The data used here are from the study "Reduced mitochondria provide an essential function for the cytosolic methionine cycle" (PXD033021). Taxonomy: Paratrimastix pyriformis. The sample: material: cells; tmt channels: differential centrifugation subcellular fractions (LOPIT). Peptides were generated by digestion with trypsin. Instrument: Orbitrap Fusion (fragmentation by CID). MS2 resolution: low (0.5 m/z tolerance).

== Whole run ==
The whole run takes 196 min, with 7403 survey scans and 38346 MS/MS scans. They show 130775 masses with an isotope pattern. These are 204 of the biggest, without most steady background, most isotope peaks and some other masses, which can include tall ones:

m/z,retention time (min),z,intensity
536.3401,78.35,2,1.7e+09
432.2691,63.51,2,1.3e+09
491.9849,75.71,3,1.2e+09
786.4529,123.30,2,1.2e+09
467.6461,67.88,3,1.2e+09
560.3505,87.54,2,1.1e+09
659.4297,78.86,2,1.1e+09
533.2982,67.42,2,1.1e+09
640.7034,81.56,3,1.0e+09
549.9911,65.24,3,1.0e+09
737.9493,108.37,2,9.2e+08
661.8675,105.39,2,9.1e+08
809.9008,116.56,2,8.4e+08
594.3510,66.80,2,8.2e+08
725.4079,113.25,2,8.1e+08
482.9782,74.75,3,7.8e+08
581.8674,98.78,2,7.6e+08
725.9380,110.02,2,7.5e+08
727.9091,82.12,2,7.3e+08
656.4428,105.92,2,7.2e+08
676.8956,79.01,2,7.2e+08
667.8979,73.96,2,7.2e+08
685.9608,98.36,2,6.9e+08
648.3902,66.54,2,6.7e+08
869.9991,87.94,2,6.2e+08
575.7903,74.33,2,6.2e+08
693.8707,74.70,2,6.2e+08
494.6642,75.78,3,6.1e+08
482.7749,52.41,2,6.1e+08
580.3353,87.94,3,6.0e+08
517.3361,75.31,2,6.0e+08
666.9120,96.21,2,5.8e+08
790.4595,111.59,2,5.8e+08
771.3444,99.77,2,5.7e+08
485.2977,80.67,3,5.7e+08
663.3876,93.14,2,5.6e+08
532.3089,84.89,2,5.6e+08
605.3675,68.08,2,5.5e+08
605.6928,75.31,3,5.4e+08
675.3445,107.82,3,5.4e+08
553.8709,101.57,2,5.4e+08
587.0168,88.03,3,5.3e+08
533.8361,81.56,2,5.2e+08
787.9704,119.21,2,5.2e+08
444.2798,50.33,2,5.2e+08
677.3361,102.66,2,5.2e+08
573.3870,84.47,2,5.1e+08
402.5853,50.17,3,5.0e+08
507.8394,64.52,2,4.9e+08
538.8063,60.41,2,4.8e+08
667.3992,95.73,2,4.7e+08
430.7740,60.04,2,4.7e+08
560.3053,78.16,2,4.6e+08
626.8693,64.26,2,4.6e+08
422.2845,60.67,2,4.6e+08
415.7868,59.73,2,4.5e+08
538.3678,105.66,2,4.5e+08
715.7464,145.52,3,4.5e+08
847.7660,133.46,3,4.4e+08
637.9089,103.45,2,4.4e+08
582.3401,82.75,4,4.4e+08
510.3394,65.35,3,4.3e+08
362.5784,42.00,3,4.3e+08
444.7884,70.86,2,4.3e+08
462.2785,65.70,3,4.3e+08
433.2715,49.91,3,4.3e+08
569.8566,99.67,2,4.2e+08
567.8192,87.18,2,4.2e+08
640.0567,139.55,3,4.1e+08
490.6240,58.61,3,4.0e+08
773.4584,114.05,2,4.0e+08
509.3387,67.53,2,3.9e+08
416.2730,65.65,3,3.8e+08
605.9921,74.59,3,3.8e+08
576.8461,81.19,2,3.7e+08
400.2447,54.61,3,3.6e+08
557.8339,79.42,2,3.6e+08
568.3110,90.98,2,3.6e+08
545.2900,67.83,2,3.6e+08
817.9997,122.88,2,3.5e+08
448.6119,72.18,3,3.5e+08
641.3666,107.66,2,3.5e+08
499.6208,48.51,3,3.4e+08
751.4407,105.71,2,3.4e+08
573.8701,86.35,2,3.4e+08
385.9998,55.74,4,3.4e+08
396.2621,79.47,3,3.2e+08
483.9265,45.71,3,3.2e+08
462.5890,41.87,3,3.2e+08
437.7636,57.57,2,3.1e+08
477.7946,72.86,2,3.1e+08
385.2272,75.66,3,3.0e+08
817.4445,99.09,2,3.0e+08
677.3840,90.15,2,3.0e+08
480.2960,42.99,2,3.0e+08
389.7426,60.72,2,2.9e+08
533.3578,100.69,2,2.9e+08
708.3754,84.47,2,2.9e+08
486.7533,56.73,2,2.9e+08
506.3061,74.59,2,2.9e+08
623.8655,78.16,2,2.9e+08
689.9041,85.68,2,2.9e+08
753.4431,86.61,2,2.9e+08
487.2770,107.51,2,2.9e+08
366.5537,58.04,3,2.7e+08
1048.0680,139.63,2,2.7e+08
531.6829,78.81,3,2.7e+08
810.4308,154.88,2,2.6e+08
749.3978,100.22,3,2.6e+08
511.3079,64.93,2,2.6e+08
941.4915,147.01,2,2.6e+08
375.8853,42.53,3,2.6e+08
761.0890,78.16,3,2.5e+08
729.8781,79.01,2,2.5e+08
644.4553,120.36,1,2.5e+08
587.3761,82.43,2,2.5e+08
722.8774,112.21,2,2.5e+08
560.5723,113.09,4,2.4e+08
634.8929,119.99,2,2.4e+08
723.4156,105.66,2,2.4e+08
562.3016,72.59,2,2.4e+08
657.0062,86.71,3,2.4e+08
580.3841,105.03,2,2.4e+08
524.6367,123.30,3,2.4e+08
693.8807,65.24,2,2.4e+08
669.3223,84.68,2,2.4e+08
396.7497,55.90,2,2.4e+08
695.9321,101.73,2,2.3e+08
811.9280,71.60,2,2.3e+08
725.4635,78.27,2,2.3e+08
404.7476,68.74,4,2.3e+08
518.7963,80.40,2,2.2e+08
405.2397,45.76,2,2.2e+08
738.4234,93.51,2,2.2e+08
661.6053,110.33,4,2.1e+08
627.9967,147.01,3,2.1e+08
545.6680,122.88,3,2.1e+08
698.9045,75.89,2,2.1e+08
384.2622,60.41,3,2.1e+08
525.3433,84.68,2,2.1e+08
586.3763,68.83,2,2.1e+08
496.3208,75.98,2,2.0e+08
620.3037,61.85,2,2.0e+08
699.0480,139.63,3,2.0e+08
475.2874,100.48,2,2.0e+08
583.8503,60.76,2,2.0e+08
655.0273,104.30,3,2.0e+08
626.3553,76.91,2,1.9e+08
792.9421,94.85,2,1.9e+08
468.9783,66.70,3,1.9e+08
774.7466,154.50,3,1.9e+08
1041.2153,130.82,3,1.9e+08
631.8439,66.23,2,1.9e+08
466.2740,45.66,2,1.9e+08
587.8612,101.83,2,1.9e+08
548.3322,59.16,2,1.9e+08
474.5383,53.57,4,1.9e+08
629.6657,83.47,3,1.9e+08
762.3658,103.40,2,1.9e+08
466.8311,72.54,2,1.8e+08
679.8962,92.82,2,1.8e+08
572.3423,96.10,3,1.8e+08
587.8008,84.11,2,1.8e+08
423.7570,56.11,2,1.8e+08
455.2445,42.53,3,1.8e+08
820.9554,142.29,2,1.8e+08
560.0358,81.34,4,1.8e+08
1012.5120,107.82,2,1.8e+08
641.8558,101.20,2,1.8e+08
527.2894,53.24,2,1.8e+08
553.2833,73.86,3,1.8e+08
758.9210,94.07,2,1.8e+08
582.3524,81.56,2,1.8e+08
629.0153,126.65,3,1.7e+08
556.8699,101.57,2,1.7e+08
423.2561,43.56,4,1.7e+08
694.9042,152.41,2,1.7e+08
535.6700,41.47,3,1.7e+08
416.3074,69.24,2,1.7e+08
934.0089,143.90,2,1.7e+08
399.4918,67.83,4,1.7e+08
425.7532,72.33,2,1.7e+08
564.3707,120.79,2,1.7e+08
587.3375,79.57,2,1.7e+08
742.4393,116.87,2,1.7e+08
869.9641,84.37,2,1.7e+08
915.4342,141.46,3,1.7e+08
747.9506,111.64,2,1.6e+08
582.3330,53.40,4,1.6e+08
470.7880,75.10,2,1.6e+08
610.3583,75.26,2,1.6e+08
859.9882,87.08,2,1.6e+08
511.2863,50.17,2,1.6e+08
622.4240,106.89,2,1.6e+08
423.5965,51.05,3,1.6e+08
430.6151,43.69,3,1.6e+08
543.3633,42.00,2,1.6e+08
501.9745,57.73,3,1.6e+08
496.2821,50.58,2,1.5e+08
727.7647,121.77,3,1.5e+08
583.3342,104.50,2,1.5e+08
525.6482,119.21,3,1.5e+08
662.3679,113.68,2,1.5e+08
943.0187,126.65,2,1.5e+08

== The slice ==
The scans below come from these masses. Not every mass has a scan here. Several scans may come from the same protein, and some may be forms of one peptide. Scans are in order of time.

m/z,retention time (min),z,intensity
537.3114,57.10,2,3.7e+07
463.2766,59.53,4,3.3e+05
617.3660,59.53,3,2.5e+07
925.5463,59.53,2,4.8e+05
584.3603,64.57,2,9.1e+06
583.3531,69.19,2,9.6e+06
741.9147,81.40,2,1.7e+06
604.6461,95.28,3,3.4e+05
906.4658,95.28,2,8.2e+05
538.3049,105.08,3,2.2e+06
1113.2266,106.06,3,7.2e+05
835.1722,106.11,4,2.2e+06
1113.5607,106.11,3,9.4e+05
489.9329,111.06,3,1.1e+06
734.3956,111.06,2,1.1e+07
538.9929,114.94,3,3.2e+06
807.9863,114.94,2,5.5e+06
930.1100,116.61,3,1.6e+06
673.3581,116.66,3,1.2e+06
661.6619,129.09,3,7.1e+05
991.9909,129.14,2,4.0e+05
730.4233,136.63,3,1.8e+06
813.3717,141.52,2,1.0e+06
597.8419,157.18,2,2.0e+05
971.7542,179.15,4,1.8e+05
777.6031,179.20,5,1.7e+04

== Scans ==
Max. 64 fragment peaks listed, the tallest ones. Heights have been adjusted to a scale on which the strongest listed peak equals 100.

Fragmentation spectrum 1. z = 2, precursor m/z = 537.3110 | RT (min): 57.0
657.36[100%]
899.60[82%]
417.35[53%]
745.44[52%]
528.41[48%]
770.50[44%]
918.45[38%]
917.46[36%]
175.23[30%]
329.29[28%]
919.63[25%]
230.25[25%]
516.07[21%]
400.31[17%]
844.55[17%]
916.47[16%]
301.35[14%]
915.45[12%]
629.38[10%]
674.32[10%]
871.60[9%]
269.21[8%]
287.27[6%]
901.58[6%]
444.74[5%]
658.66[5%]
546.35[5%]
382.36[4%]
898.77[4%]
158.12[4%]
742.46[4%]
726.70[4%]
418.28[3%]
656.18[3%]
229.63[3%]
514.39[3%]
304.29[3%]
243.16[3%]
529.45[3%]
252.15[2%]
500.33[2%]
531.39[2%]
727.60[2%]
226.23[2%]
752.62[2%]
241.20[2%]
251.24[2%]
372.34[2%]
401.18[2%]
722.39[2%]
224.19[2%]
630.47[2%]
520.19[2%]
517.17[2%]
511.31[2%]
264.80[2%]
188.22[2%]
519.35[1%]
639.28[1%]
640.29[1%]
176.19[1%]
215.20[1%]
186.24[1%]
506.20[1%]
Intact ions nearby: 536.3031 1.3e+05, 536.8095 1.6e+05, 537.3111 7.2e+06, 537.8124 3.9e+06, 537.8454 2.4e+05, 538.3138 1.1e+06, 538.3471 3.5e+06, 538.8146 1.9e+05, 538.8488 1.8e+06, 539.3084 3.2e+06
Peak labels: y_1 +R (175.23) | y_2 +E (304.29) | y_3 +L (417.35) | y_4 +E (546.35) | y_5 +Q (674.32) | y_6 +A (745.44) | b_1 +[+229.1629]-V (329.29) | b_2 +A (400.31) | b_4 +QE (657.36) | b_5 +L (770.50) | b_6 +E (899.60) | y_1-NH3 (158.12) | y_2-NH3 (287.27) | b_2-H2O (382.36) | b_5-H2O (752.62) | a_1 (301.35) | a_3 (500.33) | a_4 (629.38) | a_5 (742.46) | a_6 (871.60) | b_2 iso1 (401.18) | y_3 iso1 (418.28)
Interpretation: [+229.1629]-VAQELER
Estimated confidence: high, 99%
Also possible: none found
From: Alpha-actinin A (PAPYR_10900, A0ABQ8U4V7)

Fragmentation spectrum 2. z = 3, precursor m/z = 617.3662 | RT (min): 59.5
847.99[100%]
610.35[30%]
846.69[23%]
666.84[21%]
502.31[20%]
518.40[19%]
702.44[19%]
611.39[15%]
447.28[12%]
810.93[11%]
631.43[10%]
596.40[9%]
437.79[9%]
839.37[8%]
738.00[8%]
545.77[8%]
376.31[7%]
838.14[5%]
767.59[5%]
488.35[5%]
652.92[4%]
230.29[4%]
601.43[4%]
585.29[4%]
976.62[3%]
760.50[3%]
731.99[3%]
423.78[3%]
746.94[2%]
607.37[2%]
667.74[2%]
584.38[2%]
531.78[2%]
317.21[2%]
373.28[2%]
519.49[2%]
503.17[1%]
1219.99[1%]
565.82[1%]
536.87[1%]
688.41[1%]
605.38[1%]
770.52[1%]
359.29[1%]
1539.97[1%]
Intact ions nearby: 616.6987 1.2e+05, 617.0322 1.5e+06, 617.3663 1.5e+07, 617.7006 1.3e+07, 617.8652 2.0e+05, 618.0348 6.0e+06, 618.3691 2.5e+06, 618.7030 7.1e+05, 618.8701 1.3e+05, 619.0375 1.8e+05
Peak labels: y_1 +K[+229.1629] (376.31) | y_2 +A (447.28) | y_3 +A (518.40) | y_4 +I (631.43) | y_5 +E (760.50) | y_7 +ES (976.62) | y_9 2+ +K[+229.1629]E (731.99) | y_10 2+ +A (767.59) | b_1 +[+229.1629]-S (317.21) | b_4 2+ +AK[+229.1629]E (437.79) | b_5 2+ +E (502.31) | b_6 2+ +S (545.77) | b_7 2+ +E (610.35) | b_8 2+ +I (666.84) | b_9 2+ +A (702.44) | b_10 2+ +A (738.00) | b_7-H2O 2+ (601.43) | y_3 iso1 (519.49)
Interpretation: [+229.1629]-SAK[+229.1629]EESEIAAK[+229.1629]
Estimated confidence: high, 99%
Also possible: none found
From: Alpha-actinin A (PAPYR_10900, A0ABQ8U4V7)

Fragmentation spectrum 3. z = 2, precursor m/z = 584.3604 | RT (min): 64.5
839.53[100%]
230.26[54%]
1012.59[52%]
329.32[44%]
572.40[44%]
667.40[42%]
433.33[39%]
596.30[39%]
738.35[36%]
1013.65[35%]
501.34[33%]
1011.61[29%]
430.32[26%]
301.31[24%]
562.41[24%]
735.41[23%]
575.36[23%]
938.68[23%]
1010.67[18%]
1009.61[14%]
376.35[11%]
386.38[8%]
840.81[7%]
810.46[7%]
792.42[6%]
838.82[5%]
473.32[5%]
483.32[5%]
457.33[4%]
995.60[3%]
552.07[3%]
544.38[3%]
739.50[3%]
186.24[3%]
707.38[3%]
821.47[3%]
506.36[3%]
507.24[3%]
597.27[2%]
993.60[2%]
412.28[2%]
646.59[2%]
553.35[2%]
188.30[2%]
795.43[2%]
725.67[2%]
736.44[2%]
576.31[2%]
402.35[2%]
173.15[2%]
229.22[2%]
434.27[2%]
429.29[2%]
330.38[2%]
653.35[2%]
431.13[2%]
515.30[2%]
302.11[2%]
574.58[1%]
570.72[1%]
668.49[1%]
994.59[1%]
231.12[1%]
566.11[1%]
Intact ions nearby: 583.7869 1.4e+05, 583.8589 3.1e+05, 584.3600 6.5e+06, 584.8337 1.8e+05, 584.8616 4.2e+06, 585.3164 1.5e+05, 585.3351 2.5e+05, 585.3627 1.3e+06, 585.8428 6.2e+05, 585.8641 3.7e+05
Peak labels: y_1 +K[+229.1629] (376.35) | y_2 +G (433.33) | y_3 +Y (596.30) | y_4 +A (667.40) | y_5 +A (738.35) | y_6 +T (839.53) | b_1 +[+229.1629]-V (329.32) | b_2 +T (430.32) | b_3 +A (501.34) | b_4 +A (572.40) | b_5 +Y (735.41) | b_6 +G (792.42) | y_6-H2O (821.47) | b_2-H2O (412.28) | b_3-H2O (483.32) | a_1 (301.31) | a_3 (473.32) | a_4 (544.38) | a_5 (707.38) | parent-H2O 2+ (575.36) | b_2 iso1 (431.13) | y_2 iso1 (434.27) | y_3 iso1 (597.27) | y_4 iso1 (668.49) | b_5 iso1 (736.44) | y_5 iso1 (739.50)
Interpretation: [+229.1629]-VTAAYGK[+229.1629]
Estimated confidence: high, 99%
Also possible: none found
From: Alpha-actinin A (PAPYR_10900, A0ABQ8U4V7)

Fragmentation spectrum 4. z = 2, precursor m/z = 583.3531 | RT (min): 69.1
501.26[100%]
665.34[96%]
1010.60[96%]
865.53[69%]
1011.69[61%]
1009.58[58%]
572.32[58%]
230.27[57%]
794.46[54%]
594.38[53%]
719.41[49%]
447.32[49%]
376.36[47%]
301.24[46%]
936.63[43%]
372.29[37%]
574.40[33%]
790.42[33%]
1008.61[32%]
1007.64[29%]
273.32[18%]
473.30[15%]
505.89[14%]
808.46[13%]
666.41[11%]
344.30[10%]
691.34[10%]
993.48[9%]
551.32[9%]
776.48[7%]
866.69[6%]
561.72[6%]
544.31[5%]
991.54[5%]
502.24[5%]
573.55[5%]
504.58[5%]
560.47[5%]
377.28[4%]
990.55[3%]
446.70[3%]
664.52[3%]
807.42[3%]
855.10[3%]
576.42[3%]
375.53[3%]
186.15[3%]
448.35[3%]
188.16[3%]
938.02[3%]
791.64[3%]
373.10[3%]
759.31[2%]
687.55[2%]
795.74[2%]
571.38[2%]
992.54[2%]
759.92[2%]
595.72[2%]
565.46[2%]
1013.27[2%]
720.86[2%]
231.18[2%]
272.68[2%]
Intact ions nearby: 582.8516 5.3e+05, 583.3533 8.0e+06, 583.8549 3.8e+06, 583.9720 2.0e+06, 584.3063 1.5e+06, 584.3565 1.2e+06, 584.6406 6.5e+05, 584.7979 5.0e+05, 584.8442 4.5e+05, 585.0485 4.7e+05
Peak labels: y_1 +K[+229.1629] (376.36) | y_2 +A (447.32) | y_3 +F (594.38) | y_4 +A (665.34) | y_5 +E (794.46) | y_6 +A (865.53) | b_1 +[+229.1629]-A (301.24) | b_2 +A (372.29) | b_3 +E (501.26) | b_4 +A (572.32) | b_5 +F (719.41) | b_6 +A (790.42) | y_3-H2O (576.42) | y_5-H2O (776.48) | a_1 (273.32) | a_2 (344.30) | a_3 (473.30) | a_4 (544.31) | a_5 (691.34) | parent-H2O 2+ (574.40) | b_2 iso1 (373.10) | y_1 iso1 (377.28) | y_2 iso1 (448.35) | b_3 iso1 (502.24) | y_4 iso1 (666.41) | y_6 iso1 (866.69)
Interpretation: [+229.1629]-AAEAFAK[+229.1629]
Estimated confidence: high, 99%
Also possible: none found
From: Alpha-actinin A (PAPYR_10900, A0ABQ8U4V7)

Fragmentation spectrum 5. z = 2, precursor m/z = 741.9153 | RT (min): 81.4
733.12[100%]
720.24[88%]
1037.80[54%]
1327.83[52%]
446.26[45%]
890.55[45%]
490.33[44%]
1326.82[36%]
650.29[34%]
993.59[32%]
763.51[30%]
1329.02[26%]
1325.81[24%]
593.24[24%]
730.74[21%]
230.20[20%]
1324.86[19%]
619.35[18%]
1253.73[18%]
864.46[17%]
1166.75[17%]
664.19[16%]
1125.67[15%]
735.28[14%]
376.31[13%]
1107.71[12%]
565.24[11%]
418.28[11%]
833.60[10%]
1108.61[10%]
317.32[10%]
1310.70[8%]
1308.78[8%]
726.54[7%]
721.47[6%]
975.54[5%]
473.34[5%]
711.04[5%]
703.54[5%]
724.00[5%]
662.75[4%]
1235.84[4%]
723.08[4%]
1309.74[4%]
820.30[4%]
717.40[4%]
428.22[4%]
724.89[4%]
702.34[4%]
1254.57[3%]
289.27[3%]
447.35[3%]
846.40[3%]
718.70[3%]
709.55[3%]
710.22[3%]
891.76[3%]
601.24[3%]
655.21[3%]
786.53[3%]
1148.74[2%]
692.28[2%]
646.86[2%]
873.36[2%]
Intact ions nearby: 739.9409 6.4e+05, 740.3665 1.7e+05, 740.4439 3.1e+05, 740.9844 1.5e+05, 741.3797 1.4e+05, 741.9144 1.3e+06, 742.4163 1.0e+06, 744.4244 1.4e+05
Peak labels: y_1 +K[+229.1629] (376.31) | y_2 +N (490.33) | y_3 +E (619.35) | y_4 +T (720.24) | y_5 +I (833.60) | y_6 +G (890.55) | y_7 +F (1037.80) | y_8 +E (1166.75) | b_1 +[+229.1629]-S (317.32) | b_2 +E (446.26) | b_3 +F (593.24) | b_4 +G (650.29) | b_5 +I (763.51) | b_6 +T (864.46) | b_7 +E (993.59) | b_8 +N (1107.71) | y_2-NH3 (473.34) | y_3-H2O (601.24) | y_4-H2O (702.34) | y_4-NH3 (703.54) | y_6-NH3 (873.36) | y_8-H2O (1148.74) | b_2-H2O (428.22) | b_6-H2O (846.40) | b_7-H2O (975.54) | a_1 (289.27) | a_2 (418.28) | a_3 (565.24) | parent-H2O 2+ (733.12) | b_2 iso1 (447.35) | b_8 iso1 (1108.61)
Interpretation: [+229.1629]-SEFGITENK[+229.1629]
Estimated confidence: high, 99%
Also possible: none found
From: Alpha-actinin A (PAPYR_10900, A0ABQ8U4V7)

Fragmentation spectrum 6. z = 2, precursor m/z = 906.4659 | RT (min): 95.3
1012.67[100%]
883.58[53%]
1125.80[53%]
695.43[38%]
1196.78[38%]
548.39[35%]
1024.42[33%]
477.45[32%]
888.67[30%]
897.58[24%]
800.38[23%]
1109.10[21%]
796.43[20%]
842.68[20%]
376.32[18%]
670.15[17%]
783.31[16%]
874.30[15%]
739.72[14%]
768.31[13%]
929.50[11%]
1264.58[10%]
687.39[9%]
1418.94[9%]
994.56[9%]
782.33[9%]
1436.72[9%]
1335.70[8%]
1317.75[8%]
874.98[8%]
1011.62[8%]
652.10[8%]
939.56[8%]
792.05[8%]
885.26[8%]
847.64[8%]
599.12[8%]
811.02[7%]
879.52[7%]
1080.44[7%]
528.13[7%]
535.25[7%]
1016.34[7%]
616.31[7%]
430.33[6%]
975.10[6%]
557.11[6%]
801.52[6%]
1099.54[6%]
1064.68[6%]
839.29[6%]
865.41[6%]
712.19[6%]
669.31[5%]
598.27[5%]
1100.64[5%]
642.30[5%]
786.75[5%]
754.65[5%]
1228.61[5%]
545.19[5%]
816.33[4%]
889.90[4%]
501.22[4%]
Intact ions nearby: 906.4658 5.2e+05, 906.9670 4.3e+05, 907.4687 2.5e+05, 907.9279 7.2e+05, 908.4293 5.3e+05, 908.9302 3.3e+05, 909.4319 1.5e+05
Peak labels: y_1 +K[+229.1629] (376.32) | y_2 +T (477.45) | y_3 +A (548.39) | y_4 +F (695.43) | y_5 +T (796.43) | y_6 +S (883.58) | y_7 +E (1012.67) | y_8 +I (1125.80) | y_9 +A (1196.78) | b_5 (545.19) | b_6 +A (616.31) | b_7 +A (687.39) | b_8 +I (800.38) | b_9 +E (929.50) | b_12 +STF (1264.58) | b_13 +A (1335.70) | b_14 +T (1436.72) | y_7-H2O (994.56) | b_5-NH3 (528.13) | b_6-H2O (598.27) | b_7-H2O (669.31) | b_11-H2O (1099.54) | b_13-H2O (1317.75) | parent-H2O 2+ (897.58) | b_8 iso1 (801.52)
Interpretation: LDSDNAAIESTFATK[+229.1629]
Estimated confidence: high, 99%
Also possible: none found
From: Alpha-actinin A (PAPYR_10900, A0ABQ8U4V7)

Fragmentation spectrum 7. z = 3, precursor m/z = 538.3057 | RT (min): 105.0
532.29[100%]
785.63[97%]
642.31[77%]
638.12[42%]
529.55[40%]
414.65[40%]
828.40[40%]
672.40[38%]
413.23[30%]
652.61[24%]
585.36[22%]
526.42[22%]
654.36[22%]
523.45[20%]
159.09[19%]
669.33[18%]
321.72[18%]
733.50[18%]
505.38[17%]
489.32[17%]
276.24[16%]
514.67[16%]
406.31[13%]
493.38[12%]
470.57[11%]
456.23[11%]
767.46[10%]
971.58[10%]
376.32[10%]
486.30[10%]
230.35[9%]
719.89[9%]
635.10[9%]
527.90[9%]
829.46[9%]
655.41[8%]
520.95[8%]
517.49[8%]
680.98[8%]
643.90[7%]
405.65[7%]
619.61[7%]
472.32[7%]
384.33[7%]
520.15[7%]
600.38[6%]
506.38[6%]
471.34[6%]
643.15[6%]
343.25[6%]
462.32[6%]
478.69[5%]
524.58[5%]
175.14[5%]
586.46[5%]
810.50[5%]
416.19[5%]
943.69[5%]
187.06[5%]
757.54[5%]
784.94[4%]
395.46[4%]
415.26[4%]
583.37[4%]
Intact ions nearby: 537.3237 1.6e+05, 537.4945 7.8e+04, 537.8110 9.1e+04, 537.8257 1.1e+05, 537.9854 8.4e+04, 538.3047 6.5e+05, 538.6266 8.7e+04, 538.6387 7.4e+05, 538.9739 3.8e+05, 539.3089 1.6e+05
Peak labels: y_1 +R (175.14) | y_2 +T (276.24) | y_3 +H (413.23) | y_5 +TQ (642.31) | y_5 2+ (321.72) | y_6 +W (828.40) | y_6 2+ (414.65) | y_8 2+ +SL (514.67) | b_1 +[+229.1629]-L (343.25) | b_2 +L (456.23) | b_3 +E (585.36) | b_4 +S (672.40) | b_5 +L (785.63) | b_6 +W (971.58) | b_6 2+ (486.30) | b_9 2+ +TQH (669.33) | b_10 2+ +T (719.89) | y_6-H2O 2+ (405.65) | y_7-H2O 2+ (462.32) | b_4-H2O (654.36) | b_5-H2O (767.46) | b_5-H2O 2+ (384.33) | b_7-H2O 2+ (527.90) | parent-H2O 3+ (532.29) | imm(W) (159.09) | b_3 iso1 (586.46) | y_5 iso1 (643.15) | b_4-H2O iso1 (655.41) | y_6 iso1 (829.46)
Interpretation: [+229.1629]-LLESLWTQHTR
Estimated confidence: high, 99%
Also possible: none found
From: Alpha-actinin A (PAPYR_10900, A0ABQ8U4V7)

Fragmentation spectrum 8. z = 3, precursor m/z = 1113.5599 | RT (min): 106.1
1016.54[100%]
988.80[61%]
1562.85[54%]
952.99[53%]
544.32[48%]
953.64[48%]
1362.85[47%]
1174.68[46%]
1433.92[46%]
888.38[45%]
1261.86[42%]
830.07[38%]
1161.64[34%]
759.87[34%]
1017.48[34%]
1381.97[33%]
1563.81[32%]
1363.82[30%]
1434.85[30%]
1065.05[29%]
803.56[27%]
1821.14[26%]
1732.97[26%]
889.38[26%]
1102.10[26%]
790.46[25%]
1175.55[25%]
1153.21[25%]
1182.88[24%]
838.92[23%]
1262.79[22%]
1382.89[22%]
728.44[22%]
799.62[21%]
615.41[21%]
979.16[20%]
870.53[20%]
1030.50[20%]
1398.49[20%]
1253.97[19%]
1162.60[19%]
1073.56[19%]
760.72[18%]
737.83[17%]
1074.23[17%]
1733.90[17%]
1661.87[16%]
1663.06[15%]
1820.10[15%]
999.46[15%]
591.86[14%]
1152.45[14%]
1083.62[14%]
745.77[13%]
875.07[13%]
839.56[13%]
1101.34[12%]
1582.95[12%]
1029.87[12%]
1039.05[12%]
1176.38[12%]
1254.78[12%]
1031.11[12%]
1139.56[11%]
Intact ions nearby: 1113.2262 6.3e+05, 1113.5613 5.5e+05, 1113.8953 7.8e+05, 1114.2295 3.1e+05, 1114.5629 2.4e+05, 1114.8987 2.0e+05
Peak labels: y_7 (790.46) | y_9 +PE (1016.54) | y_11 +GT (1174.68) | y_12 +S (1261.86) | y_13 +T (1362.85) | y_14 +A (1433.92) | y_15 +E (1562.85) | y_16 +V (1661.87) | y_17 +A (1732.97) | y_18 +S (1820.10) | y_19 2+ +H (979.16) | b_3 +[+229.1629]-QAD (544.32) | b_4 +A (615.41) | b_5 +L (728.44) | b_6 +A (799.62) | b_7 +A (870.53) | b_10 +QLA (1182.88) | b_11 +A (1253.97) | b_12 +Q (1381.97) | b_13 2+ +H (759.87) | b_14 2+ +S (803.56) | b_15 2+ +A (838.92) | b_16 2+ +V (888.38) | b_17 2+ +E (952.99) | b_18 2+ +A (988.80) | b_19 2+ +T (1039.05) | b_22 2+ +SGT (1161.64) | b_15-H2O 2+ (830.07) | y_9 iso1 (1017.48) | y_11 iso1 (1175.55) | b_11 iso1 (1254.78) | y_12 iso1 (1262.79) | y_13 iso1 (1363.82) | b_12 iso1 (1382.89) | y_14 iso1 (1434.85) | y_15 iso1 (1563.81) | y_16 iso1 (1663.06) | y_17 iso1 (1733.90)
Interpretation: [+229.1629]-QADALAAQLAAQHSAVEATSGTPEAC[+57.0215]AEALR selected as M+1
Estimated confidence: high, 99%
Also possible: none found
From: Alpha-actinin A (PAPYR_10900, A0ABQ8U4V7)

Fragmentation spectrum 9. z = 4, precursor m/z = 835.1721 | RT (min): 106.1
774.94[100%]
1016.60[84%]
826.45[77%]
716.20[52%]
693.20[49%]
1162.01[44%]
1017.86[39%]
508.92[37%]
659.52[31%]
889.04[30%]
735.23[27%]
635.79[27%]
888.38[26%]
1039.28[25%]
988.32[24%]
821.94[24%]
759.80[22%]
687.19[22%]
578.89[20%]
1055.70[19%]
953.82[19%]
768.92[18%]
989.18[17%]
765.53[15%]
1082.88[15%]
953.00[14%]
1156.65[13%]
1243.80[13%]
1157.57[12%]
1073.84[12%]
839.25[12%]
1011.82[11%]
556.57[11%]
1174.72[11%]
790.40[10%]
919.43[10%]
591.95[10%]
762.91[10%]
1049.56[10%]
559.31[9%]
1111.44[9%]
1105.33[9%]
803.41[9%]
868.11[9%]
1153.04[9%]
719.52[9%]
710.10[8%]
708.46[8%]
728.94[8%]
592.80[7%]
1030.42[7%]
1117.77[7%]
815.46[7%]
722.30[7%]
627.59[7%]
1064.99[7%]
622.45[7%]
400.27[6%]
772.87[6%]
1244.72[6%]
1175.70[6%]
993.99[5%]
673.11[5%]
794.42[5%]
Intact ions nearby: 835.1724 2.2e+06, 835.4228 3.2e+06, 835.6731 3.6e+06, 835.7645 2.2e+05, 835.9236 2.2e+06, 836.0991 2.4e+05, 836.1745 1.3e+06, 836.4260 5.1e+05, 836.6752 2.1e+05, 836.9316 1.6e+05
Peak labels: y_5 (559.31) | y_7 +AC[+57.0215] (790.40) | y_8 +E (919.43) | y_9 +P (1016.60) | y_9 2+ (508.92) | y_10 +T (1117.77) | y_11 +G (1174.72) | b_6 2+ (400.27) | b_14 2+ (803.41) | b_15 2+ +A (839.25) | b_16 2+ +V (888.38) | b_17 2+ +E (953.00) | b_19 2+ +AT (1039.28) | b_20 2+ +S (1082.88) | b_22 2+ +GT (1162.01) | y_15-H2O 2+ (772.87) | y_6 or y_21 3+ (719.52) | b_21 2+ or b_9 (1111.44) | y_11 iso1 (1175.70)
Interpretation: [+229.1629]-QADALAAQLAAQHSAVEATSGTPEAC[+57.0215]AEALR
Estimated confidence: high, 99%
Also possible: none found
From: Alpha-actinin A (PAPYR_10900, A0ABQ8U4V7)

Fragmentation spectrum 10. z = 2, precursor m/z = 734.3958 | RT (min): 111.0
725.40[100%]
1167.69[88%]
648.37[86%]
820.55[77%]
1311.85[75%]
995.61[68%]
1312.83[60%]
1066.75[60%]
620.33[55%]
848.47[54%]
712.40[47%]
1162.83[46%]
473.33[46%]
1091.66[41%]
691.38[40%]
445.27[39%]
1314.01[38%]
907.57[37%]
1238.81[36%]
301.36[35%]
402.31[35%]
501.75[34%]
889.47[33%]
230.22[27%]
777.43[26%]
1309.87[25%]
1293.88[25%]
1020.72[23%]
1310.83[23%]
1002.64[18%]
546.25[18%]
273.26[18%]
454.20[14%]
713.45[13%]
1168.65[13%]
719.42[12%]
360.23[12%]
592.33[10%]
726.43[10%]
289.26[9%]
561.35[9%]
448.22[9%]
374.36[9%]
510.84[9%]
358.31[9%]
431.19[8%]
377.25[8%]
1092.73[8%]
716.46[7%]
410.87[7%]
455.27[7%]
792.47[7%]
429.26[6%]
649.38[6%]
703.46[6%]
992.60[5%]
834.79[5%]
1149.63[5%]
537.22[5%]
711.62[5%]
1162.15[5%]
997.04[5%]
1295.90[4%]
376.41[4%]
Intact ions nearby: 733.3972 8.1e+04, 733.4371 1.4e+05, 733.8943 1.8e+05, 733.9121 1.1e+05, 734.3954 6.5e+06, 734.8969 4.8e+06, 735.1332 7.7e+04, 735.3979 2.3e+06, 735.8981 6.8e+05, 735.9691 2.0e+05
Peak labels: y_3 +AMR (377.25) | y_4 +A (448.22) | y_5 +L (561.35) | y_6 +S (648.37) | y_7 +E (777.43) | y_8 +A (848.47) | y_9 +F (995.61) | y_10 +A (1066.75) | y_11 +T (1167.69) | b_1 +[+229.1629]-A (301.36) | b_2 +T (402.31) | b_3 +A (473.33) | b_4 +F (620.33) | b_5 +A (691.38) | b_6 +E (820.55) | b_7 +S (907.57) | b_8 +L (1020.72) | b_9 +A (1091.66) | b_10 +A (1162.83) | b_11 +M (1293.88) | y_2-NH3 (289.26) | y_3-NH3 (360.23) | y_4-NH3 (431.19) | y_11-H2O (1149.63) | b_7-H2O (889.47) | b_8-H2O (1002.64) | a_1 (273.26) | a_2 (374.36) | a_3 (445.27) | a_4 (592.33) | a_6 (792.47) | a_8 (992.60) | parent-H2O 2+ (725.40) | y_6 iso1 (649.38) | b_9 iso1 (1092.73) | y_11 iso1 (1168.65)
Interpretation: [+229.1629]-ATAFAESLAAMR
Estimated confidence: high, 99%
Also possible: none found
From: Alpha-actinin A (PAPYR_10900, A0ABQ8U4V7)

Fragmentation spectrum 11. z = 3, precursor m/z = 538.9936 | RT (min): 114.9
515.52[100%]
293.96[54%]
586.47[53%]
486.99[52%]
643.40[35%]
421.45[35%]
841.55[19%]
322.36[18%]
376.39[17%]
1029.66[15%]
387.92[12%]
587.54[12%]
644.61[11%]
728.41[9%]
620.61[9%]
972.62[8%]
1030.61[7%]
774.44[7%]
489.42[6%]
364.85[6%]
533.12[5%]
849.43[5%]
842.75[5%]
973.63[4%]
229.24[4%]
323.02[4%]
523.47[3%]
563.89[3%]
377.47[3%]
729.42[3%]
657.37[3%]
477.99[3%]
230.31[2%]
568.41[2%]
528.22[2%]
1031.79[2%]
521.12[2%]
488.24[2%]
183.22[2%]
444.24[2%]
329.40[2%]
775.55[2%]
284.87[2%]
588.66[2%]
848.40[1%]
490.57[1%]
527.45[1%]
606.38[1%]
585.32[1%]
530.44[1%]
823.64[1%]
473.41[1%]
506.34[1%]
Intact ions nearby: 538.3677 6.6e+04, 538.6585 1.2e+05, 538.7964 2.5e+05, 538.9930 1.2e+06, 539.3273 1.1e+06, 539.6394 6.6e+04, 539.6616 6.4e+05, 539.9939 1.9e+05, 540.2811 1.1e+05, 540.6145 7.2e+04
Peak labels: y_1 +K[+229.1629] (376.39) | y_2 +L (489.42) | y_3 +P (586.47) | y_3 2+ (293.96) | y_4 +G (643.40) | y_4 2+ (322.36) | y_5 +M (774.44) | y_5 2+ (387.92) | b_3 +[+229.1629]-AQV (528.22) | b_4 +E (657.37) | b_5 +A (728.41) | b_5 2+ (364.85) | b_6 +L (841.55) | b_6 2+ (421.45) | b_7 +M (972.62) | b_7 2+ (486.99) | b_8 +G (1029.66) | b_8 2+ (515.52) | b_9 2+ +P (563.89) | b_10 2+ +L (620.61) | y_3-H2O (568.41) | b_7-H2O 2+ (477.99) | parent-H2O 3+ (533.12) | y_1 iso1 (377.47) | y_2 iso1 (490.57) | y_3 iso1 (587.54) | b_5 iso1 (729.42) | y_5 iso1 (775.55) | b_6 iso1 (842.75) | b_7 iso1 (973.63) | b_8 iso1 (1030.61)
Interpretation: [+229.1629]-AQVEALMGPLK[+229.1629]
Estimated confidence: high, 99%
Also possible: none found
From: Alpha-actinin A (PAPYR_10900, A0ABQ8U4V7)

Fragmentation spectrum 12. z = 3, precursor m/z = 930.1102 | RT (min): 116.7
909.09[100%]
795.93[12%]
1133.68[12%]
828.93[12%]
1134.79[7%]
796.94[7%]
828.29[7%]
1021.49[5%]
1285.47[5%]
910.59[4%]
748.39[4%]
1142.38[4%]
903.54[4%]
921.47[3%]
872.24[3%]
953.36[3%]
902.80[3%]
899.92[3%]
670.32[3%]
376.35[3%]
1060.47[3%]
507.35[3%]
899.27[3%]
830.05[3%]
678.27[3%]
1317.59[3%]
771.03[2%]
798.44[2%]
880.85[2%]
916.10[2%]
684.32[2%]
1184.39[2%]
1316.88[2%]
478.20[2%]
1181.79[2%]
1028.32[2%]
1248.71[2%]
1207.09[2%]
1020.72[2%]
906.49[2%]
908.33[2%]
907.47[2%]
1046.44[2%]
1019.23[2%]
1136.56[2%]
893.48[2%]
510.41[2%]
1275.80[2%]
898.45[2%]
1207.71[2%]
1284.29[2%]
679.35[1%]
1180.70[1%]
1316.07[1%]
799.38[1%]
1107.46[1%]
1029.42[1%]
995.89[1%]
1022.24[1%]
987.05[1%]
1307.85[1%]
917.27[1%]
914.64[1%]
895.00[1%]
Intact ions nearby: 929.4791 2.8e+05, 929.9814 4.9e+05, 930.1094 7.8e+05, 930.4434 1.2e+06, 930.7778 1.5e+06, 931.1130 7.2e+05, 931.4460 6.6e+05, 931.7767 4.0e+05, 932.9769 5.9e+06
Peak labels: y_1 +K[+229.1629] (376.35) | y_2 +M (507.35) | y_3 +Y (670.32) | y_4 +Q (798.44) | y_7 +SFT (1133.68) | b_5 (748.39) | b_11 2+ (771.03) | y_4 iso1 (799.38) | y_7 iso1 (1134.79)
Interpretation: [+229.1629]-QM[+15.9949]AGDRDC[+57.0215]ITFDSFTQYMK[+229.1629]
Estimated confidence: high, 99%
Also possible: none found
From: Alpha-actinin A (PAPYR_10900, A0ABQ8U4V7)

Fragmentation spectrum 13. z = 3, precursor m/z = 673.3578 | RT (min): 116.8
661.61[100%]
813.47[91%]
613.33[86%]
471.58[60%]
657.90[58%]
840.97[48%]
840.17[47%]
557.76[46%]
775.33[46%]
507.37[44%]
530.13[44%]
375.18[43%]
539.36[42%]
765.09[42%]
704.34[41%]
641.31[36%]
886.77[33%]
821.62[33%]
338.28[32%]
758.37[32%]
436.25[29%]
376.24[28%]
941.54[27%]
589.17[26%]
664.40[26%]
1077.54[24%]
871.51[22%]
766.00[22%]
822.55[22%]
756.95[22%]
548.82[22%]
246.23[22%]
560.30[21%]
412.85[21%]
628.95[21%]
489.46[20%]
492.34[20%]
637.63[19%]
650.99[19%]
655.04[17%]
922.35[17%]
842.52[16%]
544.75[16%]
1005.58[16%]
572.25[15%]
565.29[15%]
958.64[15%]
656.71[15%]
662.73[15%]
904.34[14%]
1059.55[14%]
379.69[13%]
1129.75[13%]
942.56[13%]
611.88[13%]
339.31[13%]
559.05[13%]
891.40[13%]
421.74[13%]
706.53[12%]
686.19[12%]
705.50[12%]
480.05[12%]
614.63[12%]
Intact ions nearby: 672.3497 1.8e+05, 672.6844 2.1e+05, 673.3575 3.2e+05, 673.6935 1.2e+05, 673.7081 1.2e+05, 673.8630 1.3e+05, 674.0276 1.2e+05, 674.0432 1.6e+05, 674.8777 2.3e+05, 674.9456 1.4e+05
Peak labels: y_2 +AR (246.23) | y_3 +E (375.18) | y_5 +TL (589.17) | y_6 +D (704.34) | y_7 +A (775.33) | y_8 +E (904.34) | y_9 +T (1005.58) | b_5 (758.37) | b_6 +I (871.51) | b_8 2+ +AA (507.37) | b_9 2+ +T (557.76) | b_11 2+ +EA (657.90) | b_15 2+ (886.77) | b_16 2+ +A (922.35) | y_5-NH3 (572.25) | y_16-H2O 2+ (842.52) | b_9-H2O 2+ (548.82) | b_10-H2O 2+ (613.33) | b_12-H2O 2+ (706.53) | b_13-H2O 2+ (756.95) | b_14-H2O 2+ (813.47) | y_6 iso1 (705.50)
Interpretation: [+229.1629]-SQIEAIAATEADTLEAR
Estimated confidence: high, 99%
Also possible: none found
From: Alpha-actinin A (PAPYR_10900, A0ABQ8U4V7)

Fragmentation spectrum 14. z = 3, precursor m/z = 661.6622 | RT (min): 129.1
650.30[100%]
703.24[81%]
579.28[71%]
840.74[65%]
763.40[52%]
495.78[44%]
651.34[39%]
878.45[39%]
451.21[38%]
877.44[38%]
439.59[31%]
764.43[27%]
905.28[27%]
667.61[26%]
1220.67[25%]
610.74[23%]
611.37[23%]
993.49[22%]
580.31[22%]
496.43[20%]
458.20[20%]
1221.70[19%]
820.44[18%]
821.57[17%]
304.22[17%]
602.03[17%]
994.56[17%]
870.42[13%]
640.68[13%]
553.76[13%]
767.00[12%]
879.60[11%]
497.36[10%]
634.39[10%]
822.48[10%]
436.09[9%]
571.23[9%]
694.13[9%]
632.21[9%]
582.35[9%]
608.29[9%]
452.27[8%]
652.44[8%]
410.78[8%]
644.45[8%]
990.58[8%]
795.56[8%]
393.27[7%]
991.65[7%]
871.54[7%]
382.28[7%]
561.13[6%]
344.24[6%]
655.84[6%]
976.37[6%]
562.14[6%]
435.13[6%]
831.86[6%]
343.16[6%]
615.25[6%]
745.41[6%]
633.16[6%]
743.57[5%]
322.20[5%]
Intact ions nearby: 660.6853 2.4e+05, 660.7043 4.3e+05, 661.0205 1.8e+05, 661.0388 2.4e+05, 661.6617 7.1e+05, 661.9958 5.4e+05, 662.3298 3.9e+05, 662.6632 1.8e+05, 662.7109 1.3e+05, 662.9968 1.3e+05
Peak labels: y_2 +ER (304.22) | y_3 +M[+15.9949] (451.21) | y_5 +AQ (650.30) | y_7 +DL (878.45) | y_8 +D (993.49) | y_10 2+ +GL (582.35) | b_6 (820.44) | b_6 2+ (410.78) | b_7 +G (877.44) | b_8 +L (990.58) | b_8 2+ (495.78) | b_13 2+ (767.00) | b_14 2+ +M[+15.9949] (840.74) | b_15 2+ +E (905.28) | y_8-NH3 (976.37) | y_9 2+ or b_9 2+ (553.76) | y_4 or b_3 (579.28) | b_10-H2O 2+ or y_11-H2O 2+ (602.03) | y_11 2+ or b_10 2+ (610.74) | y_5-H2O or b_4-H2O (632.21) | b_11 2+ or y_12 2+ (667.61) | y_13 2+ or b_12 2+ (703.24) | y_6 or b_5 (763.40) | y_11 or b_10 (1220.67) | parent-H2O 3+ (655.84) | y_3 iso1 (452.27) | y_5 iso1 (651.34) | y_7 iso1 (879.60) | y_8 iso1 (994.56)
Interpretation: [+229.1629]-FDSALGGLDDLAQM[+15.9949]ER
Estimated confidence: high, 99%
Also possible: none found
From: Alpha-actinin A (PAPYR_10900, A0ABQ8U4V7)

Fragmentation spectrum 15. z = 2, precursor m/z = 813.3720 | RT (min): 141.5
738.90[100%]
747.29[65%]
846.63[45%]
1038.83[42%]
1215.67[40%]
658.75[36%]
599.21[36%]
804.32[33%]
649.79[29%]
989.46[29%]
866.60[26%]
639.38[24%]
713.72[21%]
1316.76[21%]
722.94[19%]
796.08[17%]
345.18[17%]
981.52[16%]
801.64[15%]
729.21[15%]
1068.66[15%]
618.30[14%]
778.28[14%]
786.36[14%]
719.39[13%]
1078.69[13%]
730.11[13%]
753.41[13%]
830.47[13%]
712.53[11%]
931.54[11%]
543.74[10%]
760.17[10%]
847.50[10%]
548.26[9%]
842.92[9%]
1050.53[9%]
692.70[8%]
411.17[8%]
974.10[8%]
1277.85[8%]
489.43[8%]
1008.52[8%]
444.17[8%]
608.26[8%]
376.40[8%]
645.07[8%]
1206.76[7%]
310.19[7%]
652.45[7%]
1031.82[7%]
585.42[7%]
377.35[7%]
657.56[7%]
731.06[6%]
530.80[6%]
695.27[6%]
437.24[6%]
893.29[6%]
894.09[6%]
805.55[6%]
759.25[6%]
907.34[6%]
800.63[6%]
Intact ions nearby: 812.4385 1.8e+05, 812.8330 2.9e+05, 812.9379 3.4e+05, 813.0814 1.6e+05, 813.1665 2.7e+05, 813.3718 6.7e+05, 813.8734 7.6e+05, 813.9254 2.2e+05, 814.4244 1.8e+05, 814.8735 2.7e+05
Peak labels: y_2 +QY (310.19) | y_3 +T (411.17) | y_6 +DSF (760.17) | y_7 +F (907.34) | y_8 +T (1008.52) | b_1 +[+229.1629]-D (345.18) | b_3 +C[+57.0215]I (618.30) | b_4 +T (719.39) | b_5 +F (866.60) | b_6 +D (981.52) | b_7 +S (1068.66) | b_8 +F (1215.67) | b_9 +T (1316.76) | b_7-H2O (1050.53) | parent-H2O 2+ (804.32)
Interpretation: [+229.1629]-DC[+57.0215]ITFDSFTQY
Estimated confidence: high, 99%
Also possible: none found
From: Alpha-actinin A (PAPYR_10900, A0ABQ8U4V7)

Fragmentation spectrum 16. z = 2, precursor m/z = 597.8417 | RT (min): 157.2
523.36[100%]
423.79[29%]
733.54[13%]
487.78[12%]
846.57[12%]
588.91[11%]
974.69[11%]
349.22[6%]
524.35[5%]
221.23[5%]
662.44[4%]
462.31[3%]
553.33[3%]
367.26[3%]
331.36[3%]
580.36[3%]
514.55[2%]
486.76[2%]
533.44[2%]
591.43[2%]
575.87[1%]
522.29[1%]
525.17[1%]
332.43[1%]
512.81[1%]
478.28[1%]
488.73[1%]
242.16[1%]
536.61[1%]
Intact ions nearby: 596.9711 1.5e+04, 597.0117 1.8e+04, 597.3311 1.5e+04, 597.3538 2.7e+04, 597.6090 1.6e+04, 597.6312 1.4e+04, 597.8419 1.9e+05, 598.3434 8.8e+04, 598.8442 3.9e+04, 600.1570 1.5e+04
Peak labels: y_2 +AM (221.23) | y_3 +Q (349.22) | y_4 +L (462.31) | y_5 +A (533.44) | b_3 +[+229.1629]-FTL (591.43) | b_4 +A (662.44) | b_5 +A (733.54) | b_6 +L (846.57) | b_7 +Q (974.69) | y_3-H2O (331.36) | parent-H2O 2+ (588.91)
Interpretation: [+229.1629]-FTLAALQAM
Estimated confidence: high, 99%
Also possible: none found
From: Alpha-actinin A (PAPYR_10900, A0ABQ8U4V7)

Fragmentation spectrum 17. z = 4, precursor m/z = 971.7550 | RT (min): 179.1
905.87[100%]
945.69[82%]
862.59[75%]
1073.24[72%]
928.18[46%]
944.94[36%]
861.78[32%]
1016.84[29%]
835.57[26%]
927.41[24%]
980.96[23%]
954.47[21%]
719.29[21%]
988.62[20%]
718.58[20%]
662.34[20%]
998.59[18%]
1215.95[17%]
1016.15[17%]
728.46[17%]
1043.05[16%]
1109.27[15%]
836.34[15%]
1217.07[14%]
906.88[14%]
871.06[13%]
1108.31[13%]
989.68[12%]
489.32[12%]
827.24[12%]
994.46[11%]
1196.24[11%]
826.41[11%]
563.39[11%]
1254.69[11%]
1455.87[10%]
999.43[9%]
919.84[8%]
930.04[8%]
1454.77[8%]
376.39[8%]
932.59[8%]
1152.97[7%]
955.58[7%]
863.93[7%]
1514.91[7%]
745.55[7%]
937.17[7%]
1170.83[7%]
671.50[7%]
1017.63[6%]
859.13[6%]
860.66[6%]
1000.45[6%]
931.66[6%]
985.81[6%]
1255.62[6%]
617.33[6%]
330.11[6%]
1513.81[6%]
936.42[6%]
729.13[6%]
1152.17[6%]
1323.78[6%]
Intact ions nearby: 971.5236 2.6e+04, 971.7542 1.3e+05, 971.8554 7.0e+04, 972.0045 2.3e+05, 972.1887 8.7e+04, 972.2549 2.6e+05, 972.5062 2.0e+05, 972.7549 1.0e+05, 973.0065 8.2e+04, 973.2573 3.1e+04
Peak labels: y_1 +K[+229.1629] (376.39) | y_2 +L (489.32) | y_3 +Q (617.33) | y_4 +Q (745.55) | y_6 +DA (931.66) | y_7 +G (988.62) | y_15 2+ (944.94) | y_16 2+ +A (980.96) | y_17 2+ +A (1016.15) | y_19 2+ +AL (1108.31) | y_21 2+ +QS (1215.95) | b_7 (994.46) | b_8 2+ +M (563.39) | b_9 +E (1254.69) | b_11 +SI (1454.77) | b_13 2+ +QS (835.57) | b_14 2+ +A (871.06) | b_17 2+ +LAA (998.59) | y_4-NH3 (728.46) | y_7 iso1 (989.68) | b_9 iso1 (1255.62)
Interpretation: [+229.1629]-AIAMNTYMESIQSALAAPMLDTETLGDAQQLK[+229.1629]
Estimated confidence: fairly high, 90%
Also possible: none found
From: Alpha-actinin A (PAPYR_10900, A0ABQ8U4V7)

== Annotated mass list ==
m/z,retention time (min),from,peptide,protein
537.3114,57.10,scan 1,[+229.1629]-VAQELER,Alpha-actinin A (A0ABQ8U4V7)
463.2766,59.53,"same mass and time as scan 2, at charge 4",[+229.1629]-SAK[+229.1629]EESEIAAK[+229.1629],Alpha-actinin A (A0ABQ8U4V7)
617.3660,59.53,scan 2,[+229.1629]-SAK[+229.1629]EESEIAAK[+229.1629],Alpha-actinin A (A0ABQ8U4V7)
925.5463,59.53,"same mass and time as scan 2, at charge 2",[+229.1629]-SAK[+229.1629]EESEIAAK[+229.1629],Alpha-actinin A (A0ABQ8U4V7)
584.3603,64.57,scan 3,[+229.1629]-VTAAYGK[+229.1629],Alpha-actinin A (A0ABQ8U4V7)
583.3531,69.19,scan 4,[+229.1629]-AAEAFAK[+229.1629],Alpha-actinin A (A0ABQ8U4V7)
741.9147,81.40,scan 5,[+229.1629]-SEFGITENK[+229.1629],Alpha-actinin A (A0ABQ8U4V7)
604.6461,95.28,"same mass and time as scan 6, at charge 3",LDSDNAAIESTFATK[+229.1629],Alpha-actinin A (A0ABQ8U4V7)
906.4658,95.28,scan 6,LDSDNAAIESTFATK[+229.1629],Alpha-actinin A (A0ABQ8U4V7)
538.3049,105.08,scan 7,[+229.1629]-LLESLWTQHTR,Alpha-actinin A (A0ABQ8U4V7)
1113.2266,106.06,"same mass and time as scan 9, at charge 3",[+229.1629]-QADALAAQLAAQHSAVEATSGTPEAC[+57.0215]AEALR,Alpha-actinin A (A0ABQ8U4V7)
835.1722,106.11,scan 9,[+229.1629]-QADALAAQLAAQHSAVEATSGTPEAC[+57.0215]AEALR,Alpha-actinin A (A0ABQ8U4V7)
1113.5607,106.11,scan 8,[+229.1629]-QADALAAQLAAQHSAVEATSGTPEAC[+57.0215]AEALR selected as M+1,Alpha-actinin A (A0ABQ8U4V7)
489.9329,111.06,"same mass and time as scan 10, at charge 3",[+229.1629]-ATAFAESLAAMR,Alpha-actinin A (A0ABQ8U4V7)
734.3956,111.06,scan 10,[+229.1629]-ATAFAESLAAMR,Alpha-actinin A (A0ABQ8U4V7)
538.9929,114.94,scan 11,[+229.1629]-AQVEALMGPLK[+229.1629],Alpha-actinin A (A0ABQ8U4V7)
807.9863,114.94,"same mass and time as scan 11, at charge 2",[+229.1629]-AQVEALMGPLK[+229.1629],Alpha-actinin A (A0ABQ8U4V7)
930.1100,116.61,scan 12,[+229.1629]-QM[+15.9949]AGDRDC[+57.0215]ITFDSFTQYMK[+229.1629],Alpha-actinin A (A0ABQ8U4V7)
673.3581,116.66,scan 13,[+229.1629]-SQIEAIAATEADTLEAR,Alpha-actinin A (A0ABQ8U4V7)
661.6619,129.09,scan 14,[+229.1629]-FDSALGGLDDLAQM[+15.9949]ER,Alpha-actinin A (A0ABQ8U4V7)
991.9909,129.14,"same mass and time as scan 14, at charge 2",[+229.1629]-FDSALGGLDDLAQM[+15.9949]ER,Alpha-actinin A (A0ABQ8U4V7)
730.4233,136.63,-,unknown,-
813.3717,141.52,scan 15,[+229.1629]-DC[+57.0215]ITFDSFTQY,Alpha-actinin A (A0ABQ8U4V7)
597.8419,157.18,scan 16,[+229.1629]-FTLAALQAM,Alpha-actinin A (A0ABQ8U4V7)
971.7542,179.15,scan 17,[+229.1629]-AIAMNTYMESIQSALAAPMLDTETLGDAQQLK[+229.1629],Alpha-actinin A (A0ABQ8U4V7)
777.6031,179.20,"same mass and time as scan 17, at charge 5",[+229.1629]-AIAMNTYMESIQSALAAPMLDTETLGDAQQLK[+229.1629],Alpha-actinin A (A0ABQ8U4V7)

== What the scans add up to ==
- Scans 1, 2, 3, 4, 5, 6, 7, 8, 9, 10, 11, 12, 13, 14, 15, 16 and 17: 16 peptides of Alpha-actinin A (PAPYR_10900, A0ABQ8U4V7). These scans cover residues 579-593, 673-683, 705-720, 770-800, 871-877, 926-934, 942-952, 1040-1048, 1076-1104, 1108-1114, 1178-1188, 1202-1233, 1297-1303 and 1469-1487 of its 1554 residues.